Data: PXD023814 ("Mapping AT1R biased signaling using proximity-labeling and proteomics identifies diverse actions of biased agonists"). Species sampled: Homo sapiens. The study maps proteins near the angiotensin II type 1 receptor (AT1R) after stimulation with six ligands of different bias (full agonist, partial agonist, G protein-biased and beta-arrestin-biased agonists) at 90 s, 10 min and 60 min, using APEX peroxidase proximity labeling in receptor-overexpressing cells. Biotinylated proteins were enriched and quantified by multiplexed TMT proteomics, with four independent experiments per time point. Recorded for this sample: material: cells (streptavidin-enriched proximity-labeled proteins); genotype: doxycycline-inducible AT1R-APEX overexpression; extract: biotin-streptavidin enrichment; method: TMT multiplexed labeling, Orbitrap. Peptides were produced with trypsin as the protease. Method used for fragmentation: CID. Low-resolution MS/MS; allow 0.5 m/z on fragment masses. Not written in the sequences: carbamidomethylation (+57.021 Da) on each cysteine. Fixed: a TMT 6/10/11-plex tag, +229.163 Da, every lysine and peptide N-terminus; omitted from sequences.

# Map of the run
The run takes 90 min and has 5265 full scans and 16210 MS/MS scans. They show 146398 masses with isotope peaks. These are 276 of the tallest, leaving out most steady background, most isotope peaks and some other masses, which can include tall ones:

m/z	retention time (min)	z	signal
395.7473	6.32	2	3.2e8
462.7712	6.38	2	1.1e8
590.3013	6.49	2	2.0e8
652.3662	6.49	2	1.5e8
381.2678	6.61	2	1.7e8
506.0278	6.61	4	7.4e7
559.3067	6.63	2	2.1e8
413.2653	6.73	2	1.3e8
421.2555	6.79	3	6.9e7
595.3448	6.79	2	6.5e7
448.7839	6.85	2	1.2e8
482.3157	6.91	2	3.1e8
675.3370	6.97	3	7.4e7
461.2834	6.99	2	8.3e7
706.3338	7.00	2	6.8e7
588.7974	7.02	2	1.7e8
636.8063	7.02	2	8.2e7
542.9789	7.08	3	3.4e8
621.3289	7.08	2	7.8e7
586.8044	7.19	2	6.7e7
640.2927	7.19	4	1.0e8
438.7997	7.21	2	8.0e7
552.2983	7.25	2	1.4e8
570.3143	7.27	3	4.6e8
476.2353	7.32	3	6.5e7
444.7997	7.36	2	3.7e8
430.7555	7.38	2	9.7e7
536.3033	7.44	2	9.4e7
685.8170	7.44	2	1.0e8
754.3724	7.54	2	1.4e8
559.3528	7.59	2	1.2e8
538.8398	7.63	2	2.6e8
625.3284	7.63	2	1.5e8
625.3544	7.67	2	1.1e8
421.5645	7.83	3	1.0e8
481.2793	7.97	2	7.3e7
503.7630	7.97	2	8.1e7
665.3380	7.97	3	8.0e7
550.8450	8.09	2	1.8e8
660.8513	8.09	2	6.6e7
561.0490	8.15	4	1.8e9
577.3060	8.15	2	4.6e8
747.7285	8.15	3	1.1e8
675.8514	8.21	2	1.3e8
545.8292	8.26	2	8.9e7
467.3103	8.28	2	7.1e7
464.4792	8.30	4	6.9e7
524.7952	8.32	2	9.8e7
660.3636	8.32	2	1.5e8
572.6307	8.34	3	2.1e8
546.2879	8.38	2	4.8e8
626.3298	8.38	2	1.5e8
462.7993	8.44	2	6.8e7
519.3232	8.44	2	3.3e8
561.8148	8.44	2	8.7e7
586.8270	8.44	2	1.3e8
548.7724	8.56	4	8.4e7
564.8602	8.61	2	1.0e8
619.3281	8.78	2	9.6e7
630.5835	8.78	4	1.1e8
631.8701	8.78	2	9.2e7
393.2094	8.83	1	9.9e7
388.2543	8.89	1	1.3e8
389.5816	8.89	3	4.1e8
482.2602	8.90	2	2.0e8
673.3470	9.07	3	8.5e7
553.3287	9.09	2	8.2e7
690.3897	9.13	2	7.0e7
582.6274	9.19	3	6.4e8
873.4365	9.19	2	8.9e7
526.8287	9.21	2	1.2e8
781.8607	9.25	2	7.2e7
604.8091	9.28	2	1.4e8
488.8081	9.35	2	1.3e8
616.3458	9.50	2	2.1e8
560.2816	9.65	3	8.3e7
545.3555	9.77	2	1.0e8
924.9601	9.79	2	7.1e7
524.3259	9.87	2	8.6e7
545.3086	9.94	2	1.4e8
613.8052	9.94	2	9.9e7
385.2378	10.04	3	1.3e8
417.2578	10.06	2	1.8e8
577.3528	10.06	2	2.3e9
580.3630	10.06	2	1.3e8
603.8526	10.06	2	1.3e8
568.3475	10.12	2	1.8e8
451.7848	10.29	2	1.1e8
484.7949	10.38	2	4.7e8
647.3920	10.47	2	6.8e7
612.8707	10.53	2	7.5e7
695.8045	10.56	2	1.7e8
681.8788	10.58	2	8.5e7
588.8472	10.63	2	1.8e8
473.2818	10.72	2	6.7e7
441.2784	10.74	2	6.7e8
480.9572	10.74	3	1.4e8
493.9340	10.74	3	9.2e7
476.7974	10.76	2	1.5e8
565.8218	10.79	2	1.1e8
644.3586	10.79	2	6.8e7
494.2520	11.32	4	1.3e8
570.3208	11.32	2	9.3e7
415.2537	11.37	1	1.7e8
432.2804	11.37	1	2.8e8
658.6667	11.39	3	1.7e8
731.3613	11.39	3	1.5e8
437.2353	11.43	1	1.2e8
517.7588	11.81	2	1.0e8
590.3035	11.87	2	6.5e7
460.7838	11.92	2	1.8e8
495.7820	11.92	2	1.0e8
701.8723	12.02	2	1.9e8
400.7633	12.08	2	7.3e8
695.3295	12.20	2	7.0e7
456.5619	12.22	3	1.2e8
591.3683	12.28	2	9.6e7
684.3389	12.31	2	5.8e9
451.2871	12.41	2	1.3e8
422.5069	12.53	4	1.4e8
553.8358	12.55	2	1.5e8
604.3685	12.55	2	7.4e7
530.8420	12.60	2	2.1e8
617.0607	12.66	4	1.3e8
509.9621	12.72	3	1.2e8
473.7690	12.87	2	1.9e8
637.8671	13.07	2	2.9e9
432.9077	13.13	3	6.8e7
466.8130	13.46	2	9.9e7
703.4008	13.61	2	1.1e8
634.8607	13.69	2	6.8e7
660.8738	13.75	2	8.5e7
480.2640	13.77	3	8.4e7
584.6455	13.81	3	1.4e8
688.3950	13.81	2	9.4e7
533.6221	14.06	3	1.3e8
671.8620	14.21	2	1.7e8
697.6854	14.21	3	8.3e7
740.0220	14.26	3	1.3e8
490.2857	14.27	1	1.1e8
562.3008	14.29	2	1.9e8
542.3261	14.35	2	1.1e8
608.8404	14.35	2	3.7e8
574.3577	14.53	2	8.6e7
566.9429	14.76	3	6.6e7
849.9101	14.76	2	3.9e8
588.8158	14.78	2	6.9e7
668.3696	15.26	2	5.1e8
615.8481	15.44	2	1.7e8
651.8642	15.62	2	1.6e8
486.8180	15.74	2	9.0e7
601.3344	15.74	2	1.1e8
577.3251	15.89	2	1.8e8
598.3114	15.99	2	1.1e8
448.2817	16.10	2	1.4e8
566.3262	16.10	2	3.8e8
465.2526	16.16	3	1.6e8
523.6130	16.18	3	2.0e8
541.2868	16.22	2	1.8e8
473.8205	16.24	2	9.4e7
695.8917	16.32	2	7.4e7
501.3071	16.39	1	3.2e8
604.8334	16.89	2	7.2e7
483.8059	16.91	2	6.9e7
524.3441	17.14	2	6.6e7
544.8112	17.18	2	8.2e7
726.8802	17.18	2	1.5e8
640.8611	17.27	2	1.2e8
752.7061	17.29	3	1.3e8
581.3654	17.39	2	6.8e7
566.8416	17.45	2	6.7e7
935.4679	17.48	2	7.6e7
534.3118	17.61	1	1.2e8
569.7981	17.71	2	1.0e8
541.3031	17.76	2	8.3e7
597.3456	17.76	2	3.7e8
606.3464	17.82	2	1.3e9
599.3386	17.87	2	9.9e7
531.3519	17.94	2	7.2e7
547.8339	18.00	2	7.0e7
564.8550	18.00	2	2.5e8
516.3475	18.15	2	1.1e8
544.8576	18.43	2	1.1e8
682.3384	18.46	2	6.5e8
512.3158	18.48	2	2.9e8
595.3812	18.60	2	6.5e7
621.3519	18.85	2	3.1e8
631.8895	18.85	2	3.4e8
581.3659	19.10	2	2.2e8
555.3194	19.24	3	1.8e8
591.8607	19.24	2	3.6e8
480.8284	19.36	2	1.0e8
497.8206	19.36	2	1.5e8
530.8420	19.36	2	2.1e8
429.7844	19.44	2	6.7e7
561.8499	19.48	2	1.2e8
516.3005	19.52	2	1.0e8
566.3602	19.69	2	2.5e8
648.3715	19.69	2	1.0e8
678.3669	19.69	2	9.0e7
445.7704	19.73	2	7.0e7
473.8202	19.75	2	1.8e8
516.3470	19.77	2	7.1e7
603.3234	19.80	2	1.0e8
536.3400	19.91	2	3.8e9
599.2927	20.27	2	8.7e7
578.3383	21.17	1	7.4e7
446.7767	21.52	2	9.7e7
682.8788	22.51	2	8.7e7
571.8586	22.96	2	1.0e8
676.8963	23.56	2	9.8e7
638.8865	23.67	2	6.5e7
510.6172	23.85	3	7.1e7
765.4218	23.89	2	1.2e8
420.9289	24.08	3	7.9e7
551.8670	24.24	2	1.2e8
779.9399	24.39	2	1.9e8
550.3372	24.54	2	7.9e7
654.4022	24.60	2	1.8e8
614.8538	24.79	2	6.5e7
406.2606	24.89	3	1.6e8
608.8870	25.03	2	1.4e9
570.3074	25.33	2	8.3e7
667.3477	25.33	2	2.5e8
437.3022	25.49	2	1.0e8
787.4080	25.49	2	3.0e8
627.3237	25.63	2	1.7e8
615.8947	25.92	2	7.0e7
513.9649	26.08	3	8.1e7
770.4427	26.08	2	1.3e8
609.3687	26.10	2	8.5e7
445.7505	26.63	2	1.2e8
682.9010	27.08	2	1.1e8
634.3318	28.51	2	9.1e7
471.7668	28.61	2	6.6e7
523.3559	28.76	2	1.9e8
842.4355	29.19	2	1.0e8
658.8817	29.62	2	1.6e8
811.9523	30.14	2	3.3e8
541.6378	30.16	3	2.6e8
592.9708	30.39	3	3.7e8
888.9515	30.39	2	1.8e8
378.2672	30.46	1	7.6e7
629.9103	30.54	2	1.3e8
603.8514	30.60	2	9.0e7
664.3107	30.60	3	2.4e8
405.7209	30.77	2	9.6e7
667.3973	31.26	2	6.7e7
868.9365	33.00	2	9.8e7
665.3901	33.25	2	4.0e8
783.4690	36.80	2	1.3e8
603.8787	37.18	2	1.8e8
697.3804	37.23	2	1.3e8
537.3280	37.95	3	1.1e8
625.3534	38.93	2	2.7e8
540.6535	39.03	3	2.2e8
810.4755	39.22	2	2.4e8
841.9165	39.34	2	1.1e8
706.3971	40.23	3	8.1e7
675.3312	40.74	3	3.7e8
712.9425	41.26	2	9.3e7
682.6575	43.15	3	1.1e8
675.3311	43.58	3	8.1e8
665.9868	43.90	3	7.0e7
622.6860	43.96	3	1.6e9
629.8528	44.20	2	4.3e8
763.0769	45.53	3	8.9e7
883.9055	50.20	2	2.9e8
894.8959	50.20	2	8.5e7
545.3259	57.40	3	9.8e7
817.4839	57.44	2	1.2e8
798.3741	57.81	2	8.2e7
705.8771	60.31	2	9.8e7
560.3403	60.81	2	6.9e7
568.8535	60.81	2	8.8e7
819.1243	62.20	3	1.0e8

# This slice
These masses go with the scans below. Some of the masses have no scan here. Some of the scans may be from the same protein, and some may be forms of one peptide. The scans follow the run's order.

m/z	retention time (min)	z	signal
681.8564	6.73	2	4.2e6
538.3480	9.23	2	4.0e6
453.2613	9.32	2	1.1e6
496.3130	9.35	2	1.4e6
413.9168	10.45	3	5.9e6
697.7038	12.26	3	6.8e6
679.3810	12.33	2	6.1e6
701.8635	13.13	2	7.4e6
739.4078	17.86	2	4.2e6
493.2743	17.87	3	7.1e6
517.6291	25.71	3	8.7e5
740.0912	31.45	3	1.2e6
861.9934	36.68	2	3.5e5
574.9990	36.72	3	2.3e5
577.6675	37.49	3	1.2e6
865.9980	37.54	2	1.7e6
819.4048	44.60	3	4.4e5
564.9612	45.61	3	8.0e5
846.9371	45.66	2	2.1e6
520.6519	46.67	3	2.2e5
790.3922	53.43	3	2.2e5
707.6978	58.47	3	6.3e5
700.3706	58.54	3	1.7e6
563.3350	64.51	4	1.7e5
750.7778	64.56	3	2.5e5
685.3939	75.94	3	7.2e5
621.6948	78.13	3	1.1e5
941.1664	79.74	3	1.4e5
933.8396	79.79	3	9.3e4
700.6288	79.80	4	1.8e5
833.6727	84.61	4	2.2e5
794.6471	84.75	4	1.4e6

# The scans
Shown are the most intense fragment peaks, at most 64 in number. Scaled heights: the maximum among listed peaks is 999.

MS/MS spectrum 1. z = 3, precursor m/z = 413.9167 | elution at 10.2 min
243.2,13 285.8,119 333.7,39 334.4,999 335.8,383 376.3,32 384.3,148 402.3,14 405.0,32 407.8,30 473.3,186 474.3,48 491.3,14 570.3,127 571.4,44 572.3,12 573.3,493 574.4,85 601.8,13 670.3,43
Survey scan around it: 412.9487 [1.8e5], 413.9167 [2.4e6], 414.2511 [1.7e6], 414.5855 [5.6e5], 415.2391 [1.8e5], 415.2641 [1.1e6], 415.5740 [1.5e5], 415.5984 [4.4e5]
Sequence: EDVPPPK
Assignment confidence: 0.99
Marked peaks: 285.8 -> y3^2, 334.4 -> y4^2, 335.8 -> b4^2, 376.3 -> y1, 473.3 -> y2, 474.3 -> b2, 570.3 -> y3, 571.4 -> y3 iso1, 573.3 -> b3, 574.4 -> b3 iso1, 670.3 -> b4

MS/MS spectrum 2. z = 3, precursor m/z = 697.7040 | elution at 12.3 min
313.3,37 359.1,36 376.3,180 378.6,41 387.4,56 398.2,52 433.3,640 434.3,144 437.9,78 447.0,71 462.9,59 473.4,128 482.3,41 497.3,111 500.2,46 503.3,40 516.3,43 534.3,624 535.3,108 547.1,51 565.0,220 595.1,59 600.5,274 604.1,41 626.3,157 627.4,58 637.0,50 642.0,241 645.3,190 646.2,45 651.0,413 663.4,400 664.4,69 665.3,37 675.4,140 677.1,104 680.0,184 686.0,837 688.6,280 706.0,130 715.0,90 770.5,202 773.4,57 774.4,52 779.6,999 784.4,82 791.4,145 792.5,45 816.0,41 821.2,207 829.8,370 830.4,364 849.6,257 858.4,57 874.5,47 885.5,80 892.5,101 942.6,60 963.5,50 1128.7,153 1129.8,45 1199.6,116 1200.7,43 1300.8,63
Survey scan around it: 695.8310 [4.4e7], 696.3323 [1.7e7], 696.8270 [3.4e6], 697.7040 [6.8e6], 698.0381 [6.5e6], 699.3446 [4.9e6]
Sequence: PAVEASTGGEATQETGK
Assignment confidence: 0.99
Marked peaks: 376.3 -> y1, 398.2 -> b2, 433.3 -> y2, 434.3 -> y2 iso1, 462.9 -> b8-H2O^2, 482.3 -> y7^2, 497.3 -> b3, 500.2 -> b9^2, 516.3 -> y3-H2O, 534.3 -> y3, 535.3 -> y3 iso1, 547.1 -> y8^2, 565.0 -> b10^2, 600.5 -> b11^2, 604.1 -> y10^2, 626.3 -> b4, 627.4 -> b4 iso1, 642.0 -> b12-H2O^2, 645.3 -> y11-H2O^2 or y4-H2O, 651.0 -> b12^2, 663.4 -> y4, 664.4 -> y4 iso1, 706.0 -> b13-H2O^2, 715.0 -> b13^2, 770.5 -> b14-H2O^2, 773.4 -> y5-H2O, 779.6 -> b14^2, 784.4 -> b6, 791.4 -> y5, 792.5 -> y5 iso1, 821.2 -> b15-H2O^2, 829.8 -> b15^2, 849.6 -> b16-H2O^2, 858.4 -> b16^2, 885.5 -> b7, 892.5 -> y6, 942.6 -> b8, 963.5 -> y7, 1128.7 -> b10, 1129.8 -> b10 iso1, 1199.6 -> b11, 1200.7 -> b11 iso1

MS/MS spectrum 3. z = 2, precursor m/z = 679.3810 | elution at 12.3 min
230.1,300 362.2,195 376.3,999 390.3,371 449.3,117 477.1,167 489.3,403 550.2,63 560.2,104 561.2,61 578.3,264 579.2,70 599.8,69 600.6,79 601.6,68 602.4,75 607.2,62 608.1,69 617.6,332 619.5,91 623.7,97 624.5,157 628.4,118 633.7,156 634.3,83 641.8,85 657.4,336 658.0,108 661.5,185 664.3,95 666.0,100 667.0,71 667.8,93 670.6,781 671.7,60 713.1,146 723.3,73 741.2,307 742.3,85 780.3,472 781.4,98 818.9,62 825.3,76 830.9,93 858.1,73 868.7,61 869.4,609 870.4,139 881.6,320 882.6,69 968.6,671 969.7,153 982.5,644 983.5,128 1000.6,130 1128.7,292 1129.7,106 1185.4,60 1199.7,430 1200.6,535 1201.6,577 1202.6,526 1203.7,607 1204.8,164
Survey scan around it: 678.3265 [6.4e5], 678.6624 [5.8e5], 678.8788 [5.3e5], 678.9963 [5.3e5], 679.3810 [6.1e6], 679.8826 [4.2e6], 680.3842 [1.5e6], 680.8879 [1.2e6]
Sequence: CSTYQIK
Assignment confidence: 0.99
Marked peaks: 362.2 -> a1, 376.3 -> y1, 390.3 -> b1, 449.3 -> a2, 477.1 -> b2, 489.3 -> y2, 550.2 -> a3, 560.2 -> b3-H2O, 578.3 -> b3, 579.2 -> b3 iso1, 617.6 -> y3, 670.6 -> prec-H2O^2, 723.3 -> b4-H2O, 741.2 -> b4, 742.3 -> b4 iso1, 780.3 -> y4, 781.4 -> y4 iso1, 869.4 -> b5, 870.4 -> b5 iso1, 881.6 -> y5, 882.6 -> y5 iso1, 968.6 -> y6, 969.7 -> y6 iso1, 982.5 -> b6, 983.5 -> b6 iso1

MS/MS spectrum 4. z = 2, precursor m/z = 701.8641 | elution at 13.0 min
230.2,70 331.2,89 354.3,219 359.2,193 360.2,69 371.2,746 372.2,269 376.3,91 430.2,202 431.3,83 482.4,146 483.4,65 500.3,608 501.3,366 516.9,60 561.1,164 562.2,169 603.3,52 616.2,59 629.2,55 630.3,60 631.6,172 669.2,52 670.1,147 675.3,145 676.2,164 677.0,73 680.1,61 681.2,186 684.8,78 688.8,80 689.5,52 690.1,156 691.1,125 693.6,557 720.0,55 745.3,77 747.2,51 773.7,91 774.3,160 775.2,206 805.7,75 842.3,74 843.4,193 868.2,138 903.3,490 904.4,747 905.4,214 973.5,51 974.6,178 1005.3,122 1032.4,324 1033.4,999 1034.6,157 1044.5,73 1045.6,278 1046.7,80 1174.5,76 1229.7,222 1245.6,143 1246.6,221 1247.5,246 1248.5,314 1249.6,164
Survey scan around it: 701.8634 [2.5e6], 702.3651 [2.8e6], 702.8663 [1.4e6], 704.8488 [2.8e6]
Sequence: EAMNVEEPVR
Assignment confidence: 0.99
Marked peaks: 331.2 -> a1, 359.2 -> b1, 371.2 -> y3, 372.2 -> y3 iso1, 430.2 -> b2, 500.3 -> y4, 629.2 -> y5, 675.3 -> b4, 693.6 -> prec-NH3^2, 774.3 -> b5, 842.3 -> y7, 903.3 -> b6, 973.5 -> y8, 1032.4 -> b7, 1044.5 -> y9

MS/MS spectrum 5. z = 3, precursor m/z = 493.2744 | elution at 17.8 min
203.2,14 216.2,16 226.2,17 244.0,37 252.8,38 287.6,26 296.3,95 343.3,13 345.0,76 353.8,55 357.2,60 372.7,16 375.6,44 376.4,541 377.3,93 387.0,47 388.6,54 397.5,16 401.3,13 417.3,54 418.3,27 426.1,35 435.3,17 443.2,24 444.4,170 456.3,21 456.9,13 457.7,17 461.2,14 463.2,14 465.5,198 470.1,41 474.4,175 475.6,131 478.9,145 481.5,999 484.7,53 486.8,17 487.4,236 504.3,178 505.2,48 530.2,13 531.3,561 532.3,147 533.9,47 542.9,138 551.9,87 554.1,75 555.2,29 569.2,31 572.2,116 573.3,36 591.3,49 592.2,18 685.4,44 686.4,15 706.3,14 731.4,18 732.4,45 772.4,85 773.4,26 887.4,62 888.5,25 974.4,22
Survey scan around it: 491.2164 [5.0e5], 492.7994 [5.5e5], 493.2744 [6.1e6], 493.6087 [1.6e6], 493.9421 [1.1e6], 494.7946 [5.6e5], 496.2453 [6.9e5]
Sequence: MGLPGSDSQK
Assignment confidence: 0.99
Marked peaks: 252.8 -> y2^2, 296.3 -> y3^2, 353.8 -> y4^2, 376.4 -> y1, 377.3 -> y1 iso1, 444.4 -> b7^2, 474.4 -> y7^2, 478.9 -> b8-H2O^2, 504.3 -> y2, 505.2 -> y2 iso1, 531.3 -> b3, 532.3 -> b3 iso1, 542.9 -> b9-H2O^2, 551.9 -> b9^2, 591.3 -> y3, 592.2 -> y3 iso1, 685.4 -> b5, 686.4 -> b5 iso1, 772.4 -> b6, 773.4 -> b6 iso1, 887.4 -> b7, 888.5 -> b7 iso1, 974.4 -> b8

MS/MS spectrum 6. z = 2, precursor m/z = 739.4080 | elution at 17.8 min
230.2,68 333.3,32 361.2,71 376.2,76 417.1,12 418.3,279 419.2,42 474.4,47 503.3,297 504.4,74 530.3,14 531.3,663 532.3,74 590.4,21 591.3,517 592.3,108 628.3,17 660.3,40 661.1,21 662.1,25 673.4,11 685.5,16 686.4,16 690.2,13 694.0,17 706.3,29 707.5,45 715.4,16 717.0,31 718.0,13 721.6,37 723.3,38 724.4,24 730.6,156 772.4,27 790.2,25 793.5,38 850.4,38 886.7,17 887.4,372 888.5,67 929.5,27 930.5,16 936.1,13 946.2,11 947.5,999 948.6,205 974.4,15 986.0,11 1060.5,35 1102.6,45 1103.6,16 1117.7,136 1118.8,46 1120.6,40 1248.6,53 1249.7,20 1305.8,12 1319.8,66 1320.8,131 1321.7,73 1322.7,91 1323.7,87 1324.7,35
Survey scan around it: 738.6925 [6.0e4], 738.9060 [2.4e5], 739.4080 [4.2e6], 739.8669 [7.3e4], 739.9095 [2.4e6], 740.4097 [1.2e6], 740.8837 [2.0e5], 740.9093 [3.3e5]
The same neutral mass as scan 5, in a different charge state and at about the same time. Shared peaks include scan 5's b3, b6, b7, y1, y2, y3 and y7^2.
Sequence: MGLPGSDSQK
Assignment confidence: 0.99
Marked peaks: 333.3 -> a1, 361.2 -> b1, 376.2 -> y1, 418.3 -> b2, 419.2 -> b2 iso1, 474.4 -> y7^2, 503.3 -> a3, 504.4 -> y2, 531.3 -> b3, 532.3 -> b3 iso1, 591.3 -> y3, 592.3 -> y3 iso1, 628.3 -> b4, 706.3 -> y4, 730.6 -> prec-H2O^2, 772.4 -> b6, 793.5 -> y5, 850.4 -> y6, 887.4 -> b7, 888.5 -> b7 iso1, 929.5 -> y7-H2O, 947.5 -> y7, 948.6 -> y7 iso1, 1060.5 -> y8, 1102.6 -> b9, 1103.6 -> b9 iso1, 1117.7 -> y9, 1118.8 -> y9 iso1

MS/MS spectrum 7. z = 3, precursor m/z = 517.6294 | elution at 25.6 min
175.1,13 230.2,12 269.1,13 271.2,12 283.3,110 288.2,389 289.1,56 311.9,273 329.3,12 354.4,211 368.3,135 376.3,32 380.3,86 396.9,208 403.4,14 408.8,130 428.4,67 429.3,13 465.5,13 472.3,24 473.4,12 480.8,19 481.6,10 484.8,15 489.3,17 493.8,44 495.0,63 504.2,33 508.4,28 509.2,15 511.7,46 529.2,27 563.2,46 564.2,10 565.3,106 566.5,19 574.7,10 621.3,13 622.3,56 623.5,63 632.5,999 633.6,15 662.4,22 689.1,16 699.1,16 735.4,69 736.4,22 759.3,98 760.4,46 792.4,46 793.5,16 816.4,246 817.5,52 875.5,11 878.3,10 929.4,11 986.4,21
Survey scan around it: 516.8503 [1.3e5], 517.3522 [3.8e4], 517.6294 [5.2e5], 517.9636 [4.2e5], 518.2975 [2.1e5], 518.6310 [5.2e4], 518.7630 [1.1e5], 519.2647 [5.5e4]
Sequence: VVHGIGPVCDLR
Assignment confidence: 0.99
Marked peaks: 283.3 -> b3^2, 288.2 -> y2, 311.9 -> b4^2, 368.3 -> b5^2, 380.3 -> y6^2, 396.9 -> b6^2, 408.8 -> y7^2, 428.4 -> b2, 429.3 -> b2 iso1, 493.8 -> y9^2, 495.0 -> b8^2, 511.7 -> prec-H2O^3, 563.2 -> y4, 564.2 -> y4 iso1, 565.3 -> b3, 566.5 -> b3 iso1, 622.3 -> b4, 632.5 -> b10^2, 662.4 -> y5, 735.4 -> b5, 736.4 -> b5 iso1, 759.3 -> y6, 760.4 -> y6 iso1, 792.4 -> b6, 793.5 -> b6 iso1, 816.4 -> y7, 817.5 -> y7 iso1, 929.4 -> y8, 986.4 -> y9

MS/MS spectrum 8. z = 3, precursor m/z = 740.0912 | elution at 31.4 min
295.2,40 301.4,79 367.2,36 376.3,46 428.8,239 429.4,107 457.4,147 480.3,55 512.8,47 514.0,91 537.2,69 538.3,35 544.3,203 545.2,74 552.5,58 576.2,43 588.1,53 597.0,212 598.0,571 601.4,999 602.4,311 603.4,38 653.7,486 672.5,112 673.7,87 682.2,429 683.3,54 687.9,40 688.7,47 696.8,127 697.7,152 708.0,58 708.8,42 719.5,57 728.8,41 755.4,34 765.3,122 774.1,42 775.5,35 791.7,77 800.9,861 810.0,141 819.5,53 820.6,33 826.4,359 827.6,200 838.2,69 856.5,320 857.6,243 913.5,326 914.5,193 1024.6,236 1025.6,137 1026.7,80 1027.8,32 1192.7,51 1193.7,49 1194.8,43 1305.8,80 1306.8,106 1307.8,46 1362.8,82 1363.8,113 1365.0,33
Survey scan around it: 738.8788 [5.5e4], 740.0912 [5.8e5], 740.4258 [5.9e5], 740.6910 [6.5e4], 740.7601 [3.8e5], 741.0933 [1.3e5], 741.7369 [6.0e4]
Sequence: SVGAPGGAPTPALGPSAPQK
Assignment confidence: 0.99
Marked peaks: 301.4 -> y3^2, 376.3 -> y1, 428.8 -> y6^2, 457.4 -> y7^2, 512.8 -> b10^2, 514.0 -> y8^2, 544.3 -> b4, 545.2 -> b4 iso1, 597.0 -> b12^2, 598.0 -> y10^2, 601.4 -> y3, 602.4 -> y3 iso1, 653.7 -> b13^2, 672.5 -> y4, 682.2 -> b14^2, 687.9 -> y12-H2O^2, 696.8 -> y12^2, 755.4 -> b7, 774.1 -> b16^2, 800.9 -> b17-H2O^2, 826.4 -> b8, 838.2 -> y16^2, 856.5 -> y6, 913.5 -> y7, 914.5 -> y7 iso1, 1024.6 -> b10, 1025.6 -> b10 iso1, 1192.7 -> b12, 1305.8 -> b13, 1362.8 -> b14

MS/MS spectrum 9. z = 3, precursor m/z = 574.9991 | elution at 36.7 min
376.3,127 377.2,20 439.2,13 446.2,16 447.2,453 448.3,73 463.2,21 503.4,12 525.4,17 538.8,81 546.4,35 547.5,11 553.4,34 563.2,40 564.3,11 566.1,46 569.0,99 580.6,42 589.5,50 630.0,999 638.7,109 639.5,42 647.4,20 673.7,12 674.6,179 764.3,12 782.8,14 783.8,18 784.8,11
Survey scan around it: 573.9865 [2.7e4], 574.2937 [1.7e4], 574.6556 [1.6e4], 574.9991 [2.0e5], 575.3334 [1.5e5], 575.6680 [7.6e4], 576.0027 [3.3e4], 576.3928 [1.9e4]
Sequence: GENSFLQATVAK
Assignment confidence: 0.99
Marked peaks: 376.3 -> y1, 377.2 -> y1 iso1, 447.2 -> y2, 448.3 -> y2 iso1, 538.8 -> b8^2, 546.4 -> y3, 547.5 -> y3 iso1, 569.0 -> prec-H2O^3, 630.0 -> b10-H2O^2, 638.7 -> b10^2, 674.6 -> b11^2

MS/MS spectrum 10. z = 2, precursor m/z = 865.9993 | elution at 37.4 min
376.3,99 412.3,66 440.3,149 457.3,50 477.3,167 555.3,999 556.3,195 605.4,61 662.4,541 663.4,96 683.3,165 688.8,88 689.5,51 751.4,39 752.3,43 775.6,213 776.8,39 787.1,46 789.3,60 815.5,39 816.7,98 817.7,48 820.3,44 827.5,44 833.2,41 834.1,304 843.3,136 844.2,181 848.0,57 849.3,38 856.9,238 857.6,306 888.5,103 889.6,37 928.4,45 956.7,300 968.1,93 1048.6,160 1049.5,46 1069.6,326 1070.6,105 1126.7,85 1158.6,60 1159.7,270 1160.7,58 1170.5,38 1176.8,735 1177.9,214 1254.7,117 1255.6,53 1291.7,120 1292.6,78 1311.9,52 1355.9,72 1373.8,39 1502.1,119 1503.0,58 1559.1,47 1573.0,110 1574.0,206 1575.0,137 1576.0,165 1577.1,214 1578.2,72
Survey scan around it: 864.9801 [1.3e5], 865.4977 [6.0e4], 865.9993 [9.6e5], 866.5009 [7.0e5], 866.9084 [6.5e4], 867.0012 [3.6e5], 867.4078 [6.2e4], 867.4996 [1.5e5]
Sequence: PLDQCLIGQTK
Assignment confidence: 0.99
Marked peaks: 376.3 -> y1, 412.3 -> a2, 440.3 -> b2, 477.3 -> y2, 555.3 -> b3, 556.3 -> b3 iso1, 605.4 -> y3, 662.4 -> y4, 663.4 -> y4 iso1, 683.3 -> b4, 775.6 -> y5, 815.5 -> a5, 843.3 -> b5, 856.9 -> prec-H2O^2, 888.5 -> y6, 889.6 -> y6 iso1, 928.4 -> a6, 1048.6 -> y7, 1049.5 -> y7 iso1, 1069.6 -> b7, 1070.6 -> b7 iso1, 1126.7 -> b8, 1158.6 -> y8-H2O, 1159.7 -> y8-NH3, 1160.7 -> y8-NH3 iso1, 1176.8 -> y8, 1177.9 -> y8 iso1, 1254.7 -> b9, 1255.6 -> b9 iso1, 1291.7 -> y9, 1292.6 -> y9 iso1, 1355.9 -> b10

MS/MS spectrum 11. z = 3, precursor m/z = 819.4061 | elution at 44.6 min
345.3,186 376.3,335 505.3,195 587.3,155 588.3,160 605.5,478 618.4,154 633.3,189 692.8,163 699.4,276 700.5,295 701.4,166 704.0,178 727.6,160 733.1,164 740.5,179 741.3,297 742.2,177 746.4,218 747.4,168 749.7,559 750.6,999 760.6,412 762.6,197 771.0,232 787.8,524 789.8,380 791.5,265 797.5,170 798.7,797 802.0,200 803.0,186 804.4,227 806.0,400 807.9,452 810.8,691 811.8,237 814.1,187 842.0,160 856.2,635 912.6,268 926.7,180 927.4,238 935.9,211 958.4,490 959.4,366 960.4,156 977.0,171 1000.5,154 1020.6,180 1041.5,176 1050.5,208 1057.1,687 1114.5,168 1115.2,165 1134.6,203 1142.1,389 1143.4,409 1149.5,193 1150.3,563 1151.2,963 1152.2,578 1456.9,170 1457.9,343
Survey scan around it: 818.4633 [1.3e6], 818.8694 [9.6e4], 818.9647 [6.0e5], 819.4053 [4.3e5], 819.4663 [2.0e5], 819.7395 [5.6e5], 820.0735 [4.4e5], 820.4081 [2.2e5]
Sequence: DLEQQDCEIAQEIQEK with a sodium ion in place of a proton (+21.982 Da); the site is not settled
Assignment confidence: 0.90
Marked peaks: 345.3 -> b1, 376.3 -> y1, 505.3 -> y2, 587.3 -> b3, 605.5 -> y8^2, 633.3 -> y3, 746.4 -> y4, 749.7 -> y10^2, 856.2 -> b12^2, 912.6 -> b13^2, 935.9 -> y13^2, 958.4 -> b6, 959.4 -> b6 iso1

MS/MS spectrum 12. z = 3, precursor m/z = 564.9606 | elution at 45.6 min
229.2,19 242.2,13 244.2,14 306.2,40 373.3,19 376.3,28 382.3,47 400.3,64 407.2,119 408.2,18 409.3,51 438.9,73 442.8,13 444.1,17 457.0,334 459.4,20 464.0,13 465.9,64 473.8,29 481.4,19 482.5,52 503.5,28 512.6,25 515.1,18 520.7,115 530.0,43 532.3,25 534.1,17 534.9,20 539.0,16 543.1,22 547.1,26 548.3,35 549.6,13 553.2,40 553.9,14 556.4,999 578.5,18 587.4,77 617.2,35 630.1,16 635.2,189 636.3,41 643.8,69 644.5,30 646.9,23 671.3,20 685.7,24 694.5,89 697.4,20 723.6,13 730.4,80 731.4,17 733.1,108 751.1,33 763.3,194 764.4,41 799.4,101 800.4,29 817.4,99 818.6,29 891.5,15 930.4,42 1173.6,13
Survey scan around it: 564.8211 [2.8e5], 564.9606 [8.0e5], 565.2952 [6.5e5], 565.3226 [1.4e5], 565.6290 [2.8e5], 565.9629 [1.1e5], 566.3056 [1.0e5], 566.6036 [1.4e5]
Sequence: EEELSLQDITMR
Assignment confidence: 0.99
Marked peaks: 306.2 -> y2, 382.3 -> y6^2, 407.2 -> y3, 408.2 -> y3 iso1, 438.9 -> y7^2, 457.0 -> b6-H2O^2, 465.9 -> b6^2, 482.5 -> y8^2, 520.7 -> b7-H2O^2 or y4, 587.4 -> b8^2, 635.2 -> y5, 636.3 -> y5 iso1, 643.8 -> b9^2, 694.5 -> b10^2, 730.4 -> b4, 731.4 -> b4 iso1, 763.3 -> y6, 764.4 -> y6 iso1, 799.4 -> b5-H2O, 800.4 -> b5-H2O iso1, 817.4 -> b5, 818.6 -> b5 iso1, 930.4 -> b6, 1173.6 -> b8

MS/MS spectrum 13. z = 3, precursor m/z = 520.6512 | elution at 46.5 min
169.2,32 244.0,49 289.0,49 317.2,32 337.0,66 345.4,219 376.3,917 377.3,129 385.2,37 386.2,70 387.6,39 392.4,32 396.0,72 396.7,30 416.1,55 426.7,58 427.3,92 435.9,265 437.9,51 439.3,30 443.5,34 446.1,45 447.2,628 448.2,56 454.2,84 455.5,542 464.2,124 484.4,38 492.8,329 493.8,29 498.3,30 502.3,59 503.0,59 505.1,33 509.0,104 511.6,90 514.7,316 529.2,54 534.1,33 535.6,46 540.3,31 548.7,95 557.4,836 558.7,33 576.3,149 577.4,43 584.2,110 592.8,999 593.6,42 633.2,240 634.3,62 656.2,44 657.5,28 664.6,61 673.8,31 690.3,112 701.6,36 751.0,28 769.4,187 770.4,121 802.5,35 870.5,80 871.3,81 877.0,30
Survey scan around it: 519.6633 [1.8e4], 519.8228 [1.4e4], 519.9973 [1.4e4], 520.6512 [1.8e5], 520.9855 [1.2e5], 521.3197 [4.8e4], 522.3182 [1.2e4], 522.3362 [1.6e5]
Sequence: LELALTGGEAK
Assignment confidence: 0.99
Marked peaks: 345.4 -> y5^2, 376.3 -> y1, 377.3 -> y1 iso1, 435.9 -> b6^2, 447.2 -> y2, 448.2 -> y2 iso1, 454.2 -> b2-H2O, 455.5 -> b7-H2O^2, 464.2 -> b7^2, 492.8 -> b8^2, 514.7 -> prec-H2O^3, 557.4 -> b9^2 or a3, 576.3 -> y3, 577.4 -> y3 iso1, 592.8 -> b10^2, 633.2 -> y4, 634.3 -> y4 iso1, 656.2 -> b4, 690.3 -> y5, 769.4 -> b5, 770.4 -> b5 iso1, 870.5 -> b6

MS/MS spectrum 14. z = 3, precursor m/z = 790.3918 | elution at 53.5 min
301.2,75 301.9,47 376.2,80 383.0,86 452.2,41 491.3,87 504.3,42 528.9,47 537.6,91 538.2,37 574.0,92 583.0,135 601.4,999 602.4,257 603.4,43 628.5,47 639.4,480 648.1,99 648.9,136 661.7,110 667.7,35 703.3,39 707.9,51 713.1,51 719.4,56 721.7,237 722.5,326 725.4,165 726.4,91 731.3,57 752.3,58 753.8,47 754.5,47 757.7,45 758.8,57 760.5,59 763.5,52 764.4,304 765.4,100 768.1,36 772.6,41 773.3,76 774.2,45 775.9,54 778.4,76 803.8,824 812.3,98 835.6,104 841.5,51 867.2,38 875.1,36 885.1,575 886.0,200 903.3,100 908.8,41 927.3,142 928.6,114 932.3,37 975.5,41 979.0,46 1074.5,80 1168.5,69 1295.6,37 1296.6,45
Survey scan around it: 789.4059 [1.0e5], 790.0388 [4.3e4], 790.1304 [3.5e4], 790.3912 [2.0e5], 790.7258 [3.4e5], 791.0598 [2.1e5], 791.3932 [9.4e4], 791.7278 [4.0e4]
Sequence: SQEDTICTMFYYPQK
Assignment confidence: 0.99
Marked peaks: 301.2 -> y3^2, 376.2 -> y1, 383.0 -> y4^2, 504.3 -> y2, 537.6 -> y6^2, 574.0 -> b3 or b8-H2O^2, 583.0 -> b8^2, 601.4 -> y3, 602.4 -> y3 iso1, 639.4 -> b9-H2O^2, 648.1 -> b9^2, 721.7 -> b10^2, 764.4 -> y4, 765.4 -> y4 iso1, 803.8 -> b11^2, 885.1 -> b12^2, 903.3 -> b6, 927.3 -> y5, 1074.5 -> y6, 1295.6 -> b9

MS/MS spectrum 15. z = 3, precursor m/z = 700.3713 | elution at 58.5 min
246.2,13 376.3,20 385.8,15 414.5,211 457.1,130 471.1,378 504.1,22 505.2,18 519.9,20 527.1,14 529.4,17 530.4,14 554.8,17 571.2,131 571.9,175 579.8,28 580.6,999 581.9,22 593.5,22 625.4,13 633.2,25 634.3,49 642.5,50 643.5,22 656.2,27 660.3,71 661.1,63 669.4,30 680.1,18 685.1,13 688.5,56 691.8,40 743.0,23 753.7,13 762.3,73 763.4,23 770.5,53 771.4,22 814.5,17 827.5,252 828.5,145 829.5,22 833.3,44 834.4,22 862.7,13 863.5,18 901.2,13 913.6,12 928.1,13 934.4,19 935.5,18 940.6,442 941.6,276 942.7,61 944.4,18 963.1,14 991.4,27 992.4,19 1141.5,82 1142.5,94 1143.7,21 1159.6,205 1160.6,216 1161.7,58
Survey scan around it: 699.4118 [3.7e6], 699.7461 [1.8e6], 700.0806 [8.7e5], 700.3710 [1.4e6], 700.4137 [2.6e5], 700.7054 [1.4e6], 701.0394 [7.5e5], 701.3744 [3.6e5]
Sequence: WLLQGIPAGTAEEEEAR
Assignment confidence: 0.99
Marked peaks: 414.5 -> b5^2, 471.1 -> b6^2, 504.1 -> y4, 571.2 -> y11-H2O^2, 580.6 -> y11^2, 633.2 -> y5, 642.5 -> b3, 643.5 -> b3 iso1, 669.4 -> b11^2, 762.3 -> y6, 763.4 -> y6 iso1, 770.5 -> b4, 771.4 -> b4 iso1, 827.5 -> b5, 828.5 -> b5 iso1, 833.3 -> y7, 834.4 -> y7 iso1, 940.6 -> b6, 941.6 -> b6 iso1, 991.4 -> y9, 992.4 -> y9 iso1, 1141.5 -> y11-H2O, 1142.5 -> y11-NH3, 1143.7 -> y11-NH3 iso1, 1159.6 -> y11

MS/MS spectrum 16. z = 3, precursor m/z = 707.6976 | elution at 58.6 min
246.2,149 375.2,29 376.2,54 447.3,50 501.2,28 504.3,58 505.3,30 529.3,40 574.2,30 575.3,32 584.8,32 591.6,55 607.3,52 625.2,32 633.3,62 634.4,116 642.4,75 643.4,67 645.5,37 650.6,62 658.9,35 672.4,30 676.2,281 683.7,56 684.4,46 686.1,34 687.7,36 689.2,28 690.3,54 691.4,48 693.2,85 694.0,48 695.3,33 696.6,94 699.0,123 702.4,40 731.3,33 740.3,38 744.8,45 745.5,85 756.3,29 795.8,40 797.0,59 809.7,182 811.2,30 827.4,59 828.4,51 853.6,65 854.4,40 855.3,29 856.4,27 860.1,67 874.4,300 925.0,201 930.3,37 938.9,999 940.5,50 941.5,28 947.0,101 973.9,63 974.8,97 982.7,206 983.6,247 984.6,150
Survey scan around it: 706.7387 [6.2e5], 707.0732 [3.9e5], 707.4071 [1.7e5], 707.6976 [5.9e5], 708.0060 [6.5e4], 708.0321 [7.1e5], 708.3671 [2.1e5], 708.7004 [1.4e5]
Relative to scan 15, this peptide measures about 21.98 Da heavier. Shared peaks include scan 15's b3, b5, b6, y4 and y5.
Sequence: WLLQGIPAGTAEEEEAR and a sodium ion in place of a proton (+21.982 Da), position not fixed by the fragments
Assignment confidence: 0.90
Marked peaks: 246.2 -> y2, 375.2 -> y3, 504.3 -> y4, 529.3 -> b2, 633.3 -> y5, 642.4 -> b3, 676.2 -> y13^2, 740.3 -> y14^2, 797.0 -> y15^2, 809.7 -> b13^2, 827.4 -> b5, 853.6 -> y16^2, 874.4 -> b14^2, 938.9 -> b15^2, 940.5 -> b6, 941.5 -> b6 iso1

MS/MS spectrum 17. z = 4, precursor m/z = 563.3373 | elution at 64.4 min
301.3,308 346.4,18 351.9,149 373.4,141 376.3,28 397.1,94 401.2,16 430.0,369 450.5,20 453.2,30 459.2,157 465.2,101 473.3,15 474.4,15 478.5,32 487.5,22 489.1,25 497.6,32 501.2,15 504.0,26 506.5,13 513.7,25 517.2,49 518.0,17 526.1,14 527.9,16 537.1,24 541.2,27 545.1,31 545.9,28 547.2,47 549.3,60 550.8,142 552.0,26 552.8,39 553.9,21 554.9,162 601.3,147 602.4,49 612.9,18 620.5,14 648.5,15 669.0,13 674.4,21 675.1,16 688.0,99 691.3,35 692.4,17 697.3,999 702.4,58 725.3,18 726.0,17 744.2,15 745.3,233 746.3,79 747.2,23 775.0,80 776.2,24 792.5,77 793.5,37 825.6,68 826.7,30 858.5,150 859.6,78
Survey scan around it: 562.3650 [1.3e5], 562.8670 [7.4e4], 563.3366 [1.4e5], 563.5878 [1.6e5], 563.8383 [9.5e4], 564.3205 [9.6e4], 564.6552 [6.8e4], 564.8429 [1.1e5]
Sequence: DESLALPAVNPLVTPQK
Assignment confidence: 0.90
Marked peaks: 301.3 -> y3^2, 351.9 -> y4^2, 373.4 -> b5^2, 376.3 -> y1, 430.0 -> b6^2, 601.3 -> y3, 602.4 -> y3 iso1, 674.4 -> b4, 688.0 -> y11-H2O^2, 697.3 -> y11^2, 702.4 -> y4, 745.3 -> b5, 746.3 -> b5 iso1, 858.5 -> b6, 859.6 -> b6 iso1

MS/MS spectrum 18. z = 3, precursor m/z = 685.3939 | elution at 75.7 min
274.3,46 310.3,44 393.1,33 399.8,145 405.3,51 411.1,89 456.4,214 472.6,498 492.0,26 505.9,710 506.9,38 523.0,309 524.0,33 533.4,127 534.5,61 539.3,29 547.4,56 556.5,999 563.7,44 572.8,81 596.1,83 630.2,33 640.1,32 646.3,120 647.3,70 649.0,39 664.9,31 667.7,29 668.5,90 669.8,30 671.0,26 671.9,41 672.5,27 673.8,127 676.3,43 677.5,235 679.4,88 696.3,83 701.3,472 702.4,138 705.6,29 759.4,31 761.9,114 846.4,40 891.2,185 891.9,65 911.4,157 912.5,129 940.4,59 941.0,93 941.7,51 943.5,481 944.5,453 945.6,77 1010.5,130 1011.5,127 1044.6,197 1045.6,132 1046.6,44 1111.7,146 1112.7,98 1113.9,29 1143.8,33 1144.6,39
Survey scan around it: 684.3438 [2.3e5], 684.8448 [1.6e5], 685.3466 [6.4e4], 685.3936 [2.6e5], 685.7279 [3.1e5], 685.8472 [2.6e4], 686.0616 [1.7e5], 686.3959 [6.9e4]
Sequence: EDVGAPLVTPSLLQMVR
Assignment confidence: 0.90
Marked peaks: 274.3 -> y2, 399.8 -> b6^2, 405.3 -> y3, 472.6 -> y8^2, 505.9 -> b8^2, 523.0 -> y9^2, 533.4 -> y4, 534.5 -> y4 iso1, 547.4 -> b9-H2O^2, 556.5 -> b9^2, 572.8 -> y10^2, 596.1 -> b10-H2O^2, 630.2 -> b4, 646.3 -> y5, 668.5 -> y12-H2O^2, 677.5 -> y12^2, 679.4 -> prec-H2O^3, 701.3 -> b5, 702.4 -> b5 iso1, 759.4 -> y6, 761.9 -> b13^2, 846.4 -> y7, 891.2 -> b15^2, 911.4 -> b7, 943.5 -> y8, 1010.5 -> b8, 1044.6 -> y9, 1045.6 -> y9 iso1, 1111.7 -> b9, 1112.7 -> b9 iso1, 1143.8 -> y10

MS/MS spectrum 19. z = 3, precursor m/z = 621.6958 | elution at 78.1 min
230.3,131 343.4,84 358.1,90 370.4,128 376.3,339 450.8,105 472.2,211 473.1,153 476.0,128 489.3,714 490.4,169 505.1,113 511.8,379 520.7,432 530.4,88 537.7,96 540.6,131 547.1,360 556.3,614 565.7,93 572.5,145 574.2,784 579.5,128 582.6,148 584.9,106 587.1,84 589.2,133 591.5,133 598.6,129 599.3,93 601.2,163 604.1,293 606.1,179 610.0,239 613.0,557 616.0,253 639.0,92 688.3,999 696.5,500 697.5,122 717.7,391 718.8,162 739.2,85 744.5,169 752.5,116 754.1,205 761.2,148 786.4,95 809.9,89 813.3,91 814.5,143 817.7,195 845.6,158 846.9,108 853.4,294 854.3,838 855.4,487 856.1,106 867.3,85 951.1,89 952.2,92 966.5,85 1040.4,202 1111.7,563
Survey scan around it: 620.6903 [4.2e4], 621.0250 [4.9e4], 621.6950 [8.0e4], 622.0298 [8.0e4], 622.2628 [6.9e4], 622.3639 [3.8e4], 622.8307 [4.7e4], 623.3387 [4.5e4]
Sequence: LEPMIVPDLDLK with a sodium ion in place of a proton (+21.982 Da); the site is not settled
Assignment confidence: 0.90
Marked peaks: 343.4 -> b1, 358.1 -> y1-H2O, 370.4 -> y4^2, 376.3 -> y1, 472.2 -> b2, 489.3 -> y2, 490.4 -> y2 iso1, 582.6 -> y8^2, 616.0 -> prec-H2O^3, 688.3 -> b10^2, 696.5 -> y10^2, 739.2 -> y4, 744.5 -> b11^2, 761.2 -> y11^2, 813.3 -> b5, 854.3 -> y5, 855.4 -> y5 iso1

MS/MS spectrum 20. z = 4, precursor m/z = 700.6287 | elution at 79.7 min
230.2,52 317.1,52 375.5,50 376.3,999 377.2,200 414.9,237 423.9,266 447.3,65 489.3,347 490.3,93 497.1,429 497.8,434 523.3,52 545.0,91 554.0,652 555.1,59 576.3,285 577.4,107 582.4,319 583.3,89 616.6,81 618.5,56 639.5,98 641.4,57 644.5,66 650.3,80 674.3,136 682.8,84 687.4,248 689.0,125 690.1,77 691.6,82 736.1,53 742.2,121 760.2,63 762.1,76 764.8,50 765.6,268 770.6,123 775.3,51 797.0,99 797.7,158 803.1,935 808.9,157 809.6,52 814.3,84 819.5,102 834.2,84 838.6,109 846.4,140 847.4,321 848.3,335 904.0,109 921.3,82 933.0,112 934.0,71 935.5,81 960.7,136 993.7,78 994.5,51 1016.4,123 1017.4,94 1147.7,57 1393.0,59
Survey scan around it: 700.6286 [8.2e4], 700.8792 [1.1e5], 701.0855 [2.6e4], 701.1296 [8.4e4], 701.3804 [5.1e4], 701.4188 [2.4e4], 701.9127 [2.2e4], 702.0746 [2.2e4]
Sequence: SPPYTAFLGNLPYDVTEESIK
Assignment confidence: 0.99
Marked peaks: 317.1 -> b1, 376.3 -> y1, 377.2 -> y1 iso1, 423.9 -> b6^2, 489.3 -> y2, 490.3 -> y2 iso1, 554.0 -> b8^2, 576.3 -> y3, 577.4 -> y3 iso1, 582.4 -> b9^2, 639.5 -> b10^2, 674.3 -> b4, 687.4 -> y4-H2O, 762.1 -> y11^2, 775.3 -> b5, 838.6 -> y13-H2O^2, 846.4 -> b6, 847.4 -> y13^2, 904.0 -> y14^2, 933.0 -> b15^2, 935.5 -> y6

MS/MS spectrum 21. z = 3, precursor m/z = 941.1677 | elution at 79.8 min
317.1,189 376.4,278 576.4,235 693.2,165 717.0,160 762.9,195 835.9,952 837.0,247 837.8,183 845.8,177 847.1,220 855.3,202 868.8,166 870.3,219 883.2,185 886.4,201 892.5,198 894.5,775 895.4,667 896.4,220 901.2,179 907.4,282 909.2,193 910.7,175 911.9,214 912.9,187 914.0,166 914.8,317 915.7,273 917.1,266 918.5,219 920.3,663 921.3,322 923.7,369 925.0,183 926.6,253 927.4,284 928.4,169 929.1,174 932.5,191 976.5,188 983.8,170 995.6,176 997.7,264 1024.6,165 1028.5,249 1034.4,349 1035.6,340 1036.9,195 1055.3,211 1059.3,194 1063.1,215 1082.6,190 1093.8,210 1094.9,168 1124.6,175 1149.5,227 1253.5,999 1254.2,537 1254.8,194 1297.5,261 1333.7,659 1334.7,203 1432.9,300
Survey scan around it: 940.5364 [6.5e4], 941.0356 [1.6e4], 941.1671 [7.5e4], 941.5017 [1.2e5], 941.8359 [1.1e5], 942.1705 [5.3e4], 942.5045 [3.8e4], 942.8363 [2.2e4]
Sequence: not identified

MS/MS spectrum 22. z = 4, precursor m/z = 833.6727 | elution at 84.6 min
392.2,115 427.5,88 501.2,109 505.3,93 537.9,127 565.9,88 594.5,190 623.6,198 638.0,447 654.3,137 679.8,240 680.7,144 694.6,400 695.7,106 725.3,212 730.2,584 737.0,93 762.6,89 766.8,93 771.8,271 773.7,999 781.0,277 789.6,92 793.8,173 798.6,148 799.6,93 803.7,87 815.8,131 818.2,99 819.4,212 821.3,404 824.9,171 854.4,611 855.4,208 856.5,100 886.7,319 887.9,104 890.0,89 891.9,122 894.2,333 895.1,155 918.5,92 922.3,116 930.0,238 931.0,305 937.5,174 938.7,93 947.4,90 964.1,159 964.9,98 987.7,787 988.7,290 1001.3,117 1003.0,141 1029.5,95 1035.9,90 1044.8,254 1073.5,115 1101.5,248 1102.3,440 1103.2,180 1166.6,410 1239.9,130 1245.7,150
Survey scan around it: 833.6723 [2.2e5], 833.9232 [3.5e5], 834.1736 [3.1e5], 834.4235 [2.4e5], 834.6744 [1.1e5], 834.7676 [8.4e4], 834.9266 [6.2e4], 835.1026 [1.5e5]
Sequence: GFGYAEFEDLDSLLSALSLNEESLGNRR
Assignment confidence: 0.99
Marked peaks: 537.9 -> y9^2, 594.5 -> y10^2, 638.0 -> y11^2, 654.3 -> b4, 694.6 -> y12^2, 725.3 -> b5, 730.2 -> y13^2, 773.7 -> y14^2, 854.4 -> b6, 855.4 -> b6 iso1, 886.7 -> y16^2, 894.2 -> b14^2, 930.0 -> y17^2, 937.5 -> b15^2, 987.7 -> y18^2, 1029.5 -> b17^2, 1101.5 -> y20^2, 1166.6 -> y21^2, 1239.9 -> y22^2, 1245.7 -> b9

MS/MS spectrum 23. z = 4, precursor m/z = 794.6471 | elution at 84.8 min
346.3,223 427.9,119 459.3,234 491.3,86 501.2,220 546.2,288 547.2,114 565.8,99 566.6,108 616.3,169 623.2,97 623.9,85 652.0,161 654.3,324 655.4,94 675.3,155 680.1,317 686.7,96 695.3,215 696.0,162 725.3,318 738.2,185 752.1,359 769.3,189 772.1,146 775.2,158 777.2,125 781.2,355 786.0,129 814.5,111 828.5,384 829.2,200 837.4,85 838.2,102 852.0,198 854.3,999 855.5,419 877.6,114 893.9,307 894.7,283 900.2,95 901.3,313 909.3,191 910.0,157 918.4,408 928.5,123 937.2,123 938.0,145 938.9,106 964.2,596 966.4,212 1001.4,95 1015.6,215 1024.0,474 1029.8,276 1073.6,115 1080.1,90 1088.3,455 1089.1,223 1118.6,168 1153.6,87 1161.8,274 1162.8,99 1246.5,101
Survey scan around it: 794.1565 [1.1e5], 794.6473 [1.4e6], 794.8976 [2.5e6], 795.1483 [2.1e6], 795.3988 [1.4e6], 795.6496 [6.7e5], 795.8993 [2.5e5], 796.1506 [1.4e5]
Against scan 22, the neutral mass is about 156.10 Da lighter. Shared peaks include scan 22's b4, b5, b6, b14^2 and b17^2. Shifted by that mass, divided by the ion's charge: scan 22's y12^2 to 616.3 (y11^2 here), y13^2 to 652.0 (y12^2 here), y14^2 to 695.3 (y13^2 here), y17^2 to 852.0 (y16^2 here), y21^2 to 1088.3 (y20^2 here).
Sequence: GFGYAEFEDLDSLLSALSLNEESLGNR
Assignment confidence: 0.99
Marked peaks: 346.3 -> y3, 459.3 -> y4, 491.3 -> b3, 546.2 -> y5, 547.2 -> y5 iso1, 616.3 -> y11^2, 652.0 -> y12^2, 654.3 -> b4, 655.4 -> b4 iso1, 675.3 -> y6, 695.3 -> y13^2, 725.3 -> b5, 752.1 -> y14^2, 828.5 -> b13-H2O^2, 837.4 -> b13^2, 852.0 -> y16^2, 854.3 -> b6, 855.5 -> b6 iso1, 893.9 -> b14^2, 918.4 -> y8, 928.5 -> b15-H2O^2, 964.2 -> b16-H2O^2, 1001.4 -> b7, 1029.8 -> b17^2, 1088.3 -> y20^2, 1118.6 -> y10, 1161.8 -> y21^2

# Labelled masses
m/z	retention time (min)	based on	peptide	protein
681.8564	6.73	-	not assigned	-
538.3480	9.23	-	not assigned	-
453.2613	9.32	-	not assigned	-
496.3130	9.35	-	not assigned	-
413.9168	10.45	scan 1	EDVPPPK	CXADR
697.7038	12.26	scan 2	PAVEASTGGEATQETGK	TNKS1BP1
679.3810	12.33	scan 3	CSTYQIK	PTPN13
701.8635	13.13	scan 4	EAMNVEEPVR	PTPN13
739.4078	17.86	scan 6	MGLPGSDSQK	NHSL3
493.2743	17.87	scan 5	MGLPGSDSQK	NHSL3
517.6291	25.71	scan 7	VVHGIGPVCDLR	SEC23IP
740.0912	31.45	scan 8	SVGAPGGAPTPALGPSAPQK	NHSL3
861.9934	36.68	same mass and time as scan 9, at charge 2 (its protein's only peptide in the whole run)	GENSFLQATVAK	RASAL2 (rests on one peptide)
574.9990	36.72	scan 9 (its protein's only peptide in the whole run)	GENSFLQATVAK	RASAL2 (rests on one peptide)
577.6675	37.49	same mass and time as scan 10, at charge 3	PLDQCLIGQTK	PTPN13
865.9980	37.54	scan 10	PLDQCLIGQTK	PTPN13
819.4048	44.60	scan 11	DLEQQDCEIAQEIQEK + a sodium ion in place of a proton (+21.982 Da) (site open)	CCDC50
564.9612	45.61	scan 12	EEELSLQDITMR	WASF1
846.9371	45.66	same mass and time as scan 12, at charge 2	EEELSLQDITMR	WASF1
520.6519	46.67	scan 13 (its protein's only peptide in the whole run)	LELALTGGEAK	AKAP1 (rests on one peptide)
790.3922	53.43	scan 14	SQEDTICTMFYYPQK	PTPN13
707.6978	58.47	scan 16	WLLQGIPAGTAEEEEAR with a sodium ion in place of a proton (+21.982 Da) (unlocalised)	PALM2AKAP2
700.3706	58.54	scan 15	WLLQGIPAGTAEEEEAR	PALM2AKAP2
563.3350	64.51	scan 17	DESLALPAVNPLVTPQK	DOCK9
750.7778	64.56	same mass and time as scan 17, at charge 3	DESLALPAVNPLVTPQK	DOCK9
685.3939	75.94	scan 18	EDVGAPLVTPSLLQMVR	NHSL3
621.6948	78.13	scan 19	LEPMIVPDLDLK with a sodium ion in place of a proton (+21.982 Da); the site is not settled	SEC23IP
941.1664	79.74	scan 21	not assigned	-
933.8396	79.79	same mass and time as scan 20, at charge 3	SPPYTAFLGNLPYDVTEESIK	EIF4B
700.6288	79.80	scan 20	SPPYTAFLGNLPYDVTEESIK	EIF4B
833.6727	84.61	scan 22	GFGYAEFEDLDSLLSALSLNEESLGNRR	EIF4B
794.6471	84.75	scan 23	GFGYAEFEDLDSLLSALSLNEESLGNR	EIF4B

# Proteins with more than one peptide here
- Scans 3, 4, 10 and 14: 4 peptides of Tyrosine-protein phosphatase non-receptor type 13 (PTPN13, Q12923). These scans cover residues 393-402, 1699-1713, 2024-2030 and 2225-2235 of its 2485 residues.
- Scans 5, 6, 8 and 18: 3 peptides of NHS-like protein 3 (NHSL3, Q9P206). These scans cover residues 813-829, 832-851 and 1023-1032 of its 1035 residues.
- Scans 7 and 19: 2 peptides of SEC23-interacting protein (SEC23IP, Q9Y6Y8). These scans cover residues 449-460 and 831-842 of its 1000 residues.
- Scans 20, 22 and 23: 3 peptides of Eukaryotic translation initiation factor 4B (EIF4B, P23588). These scans cover residues 93-113 and 138-165 of its 611 residues.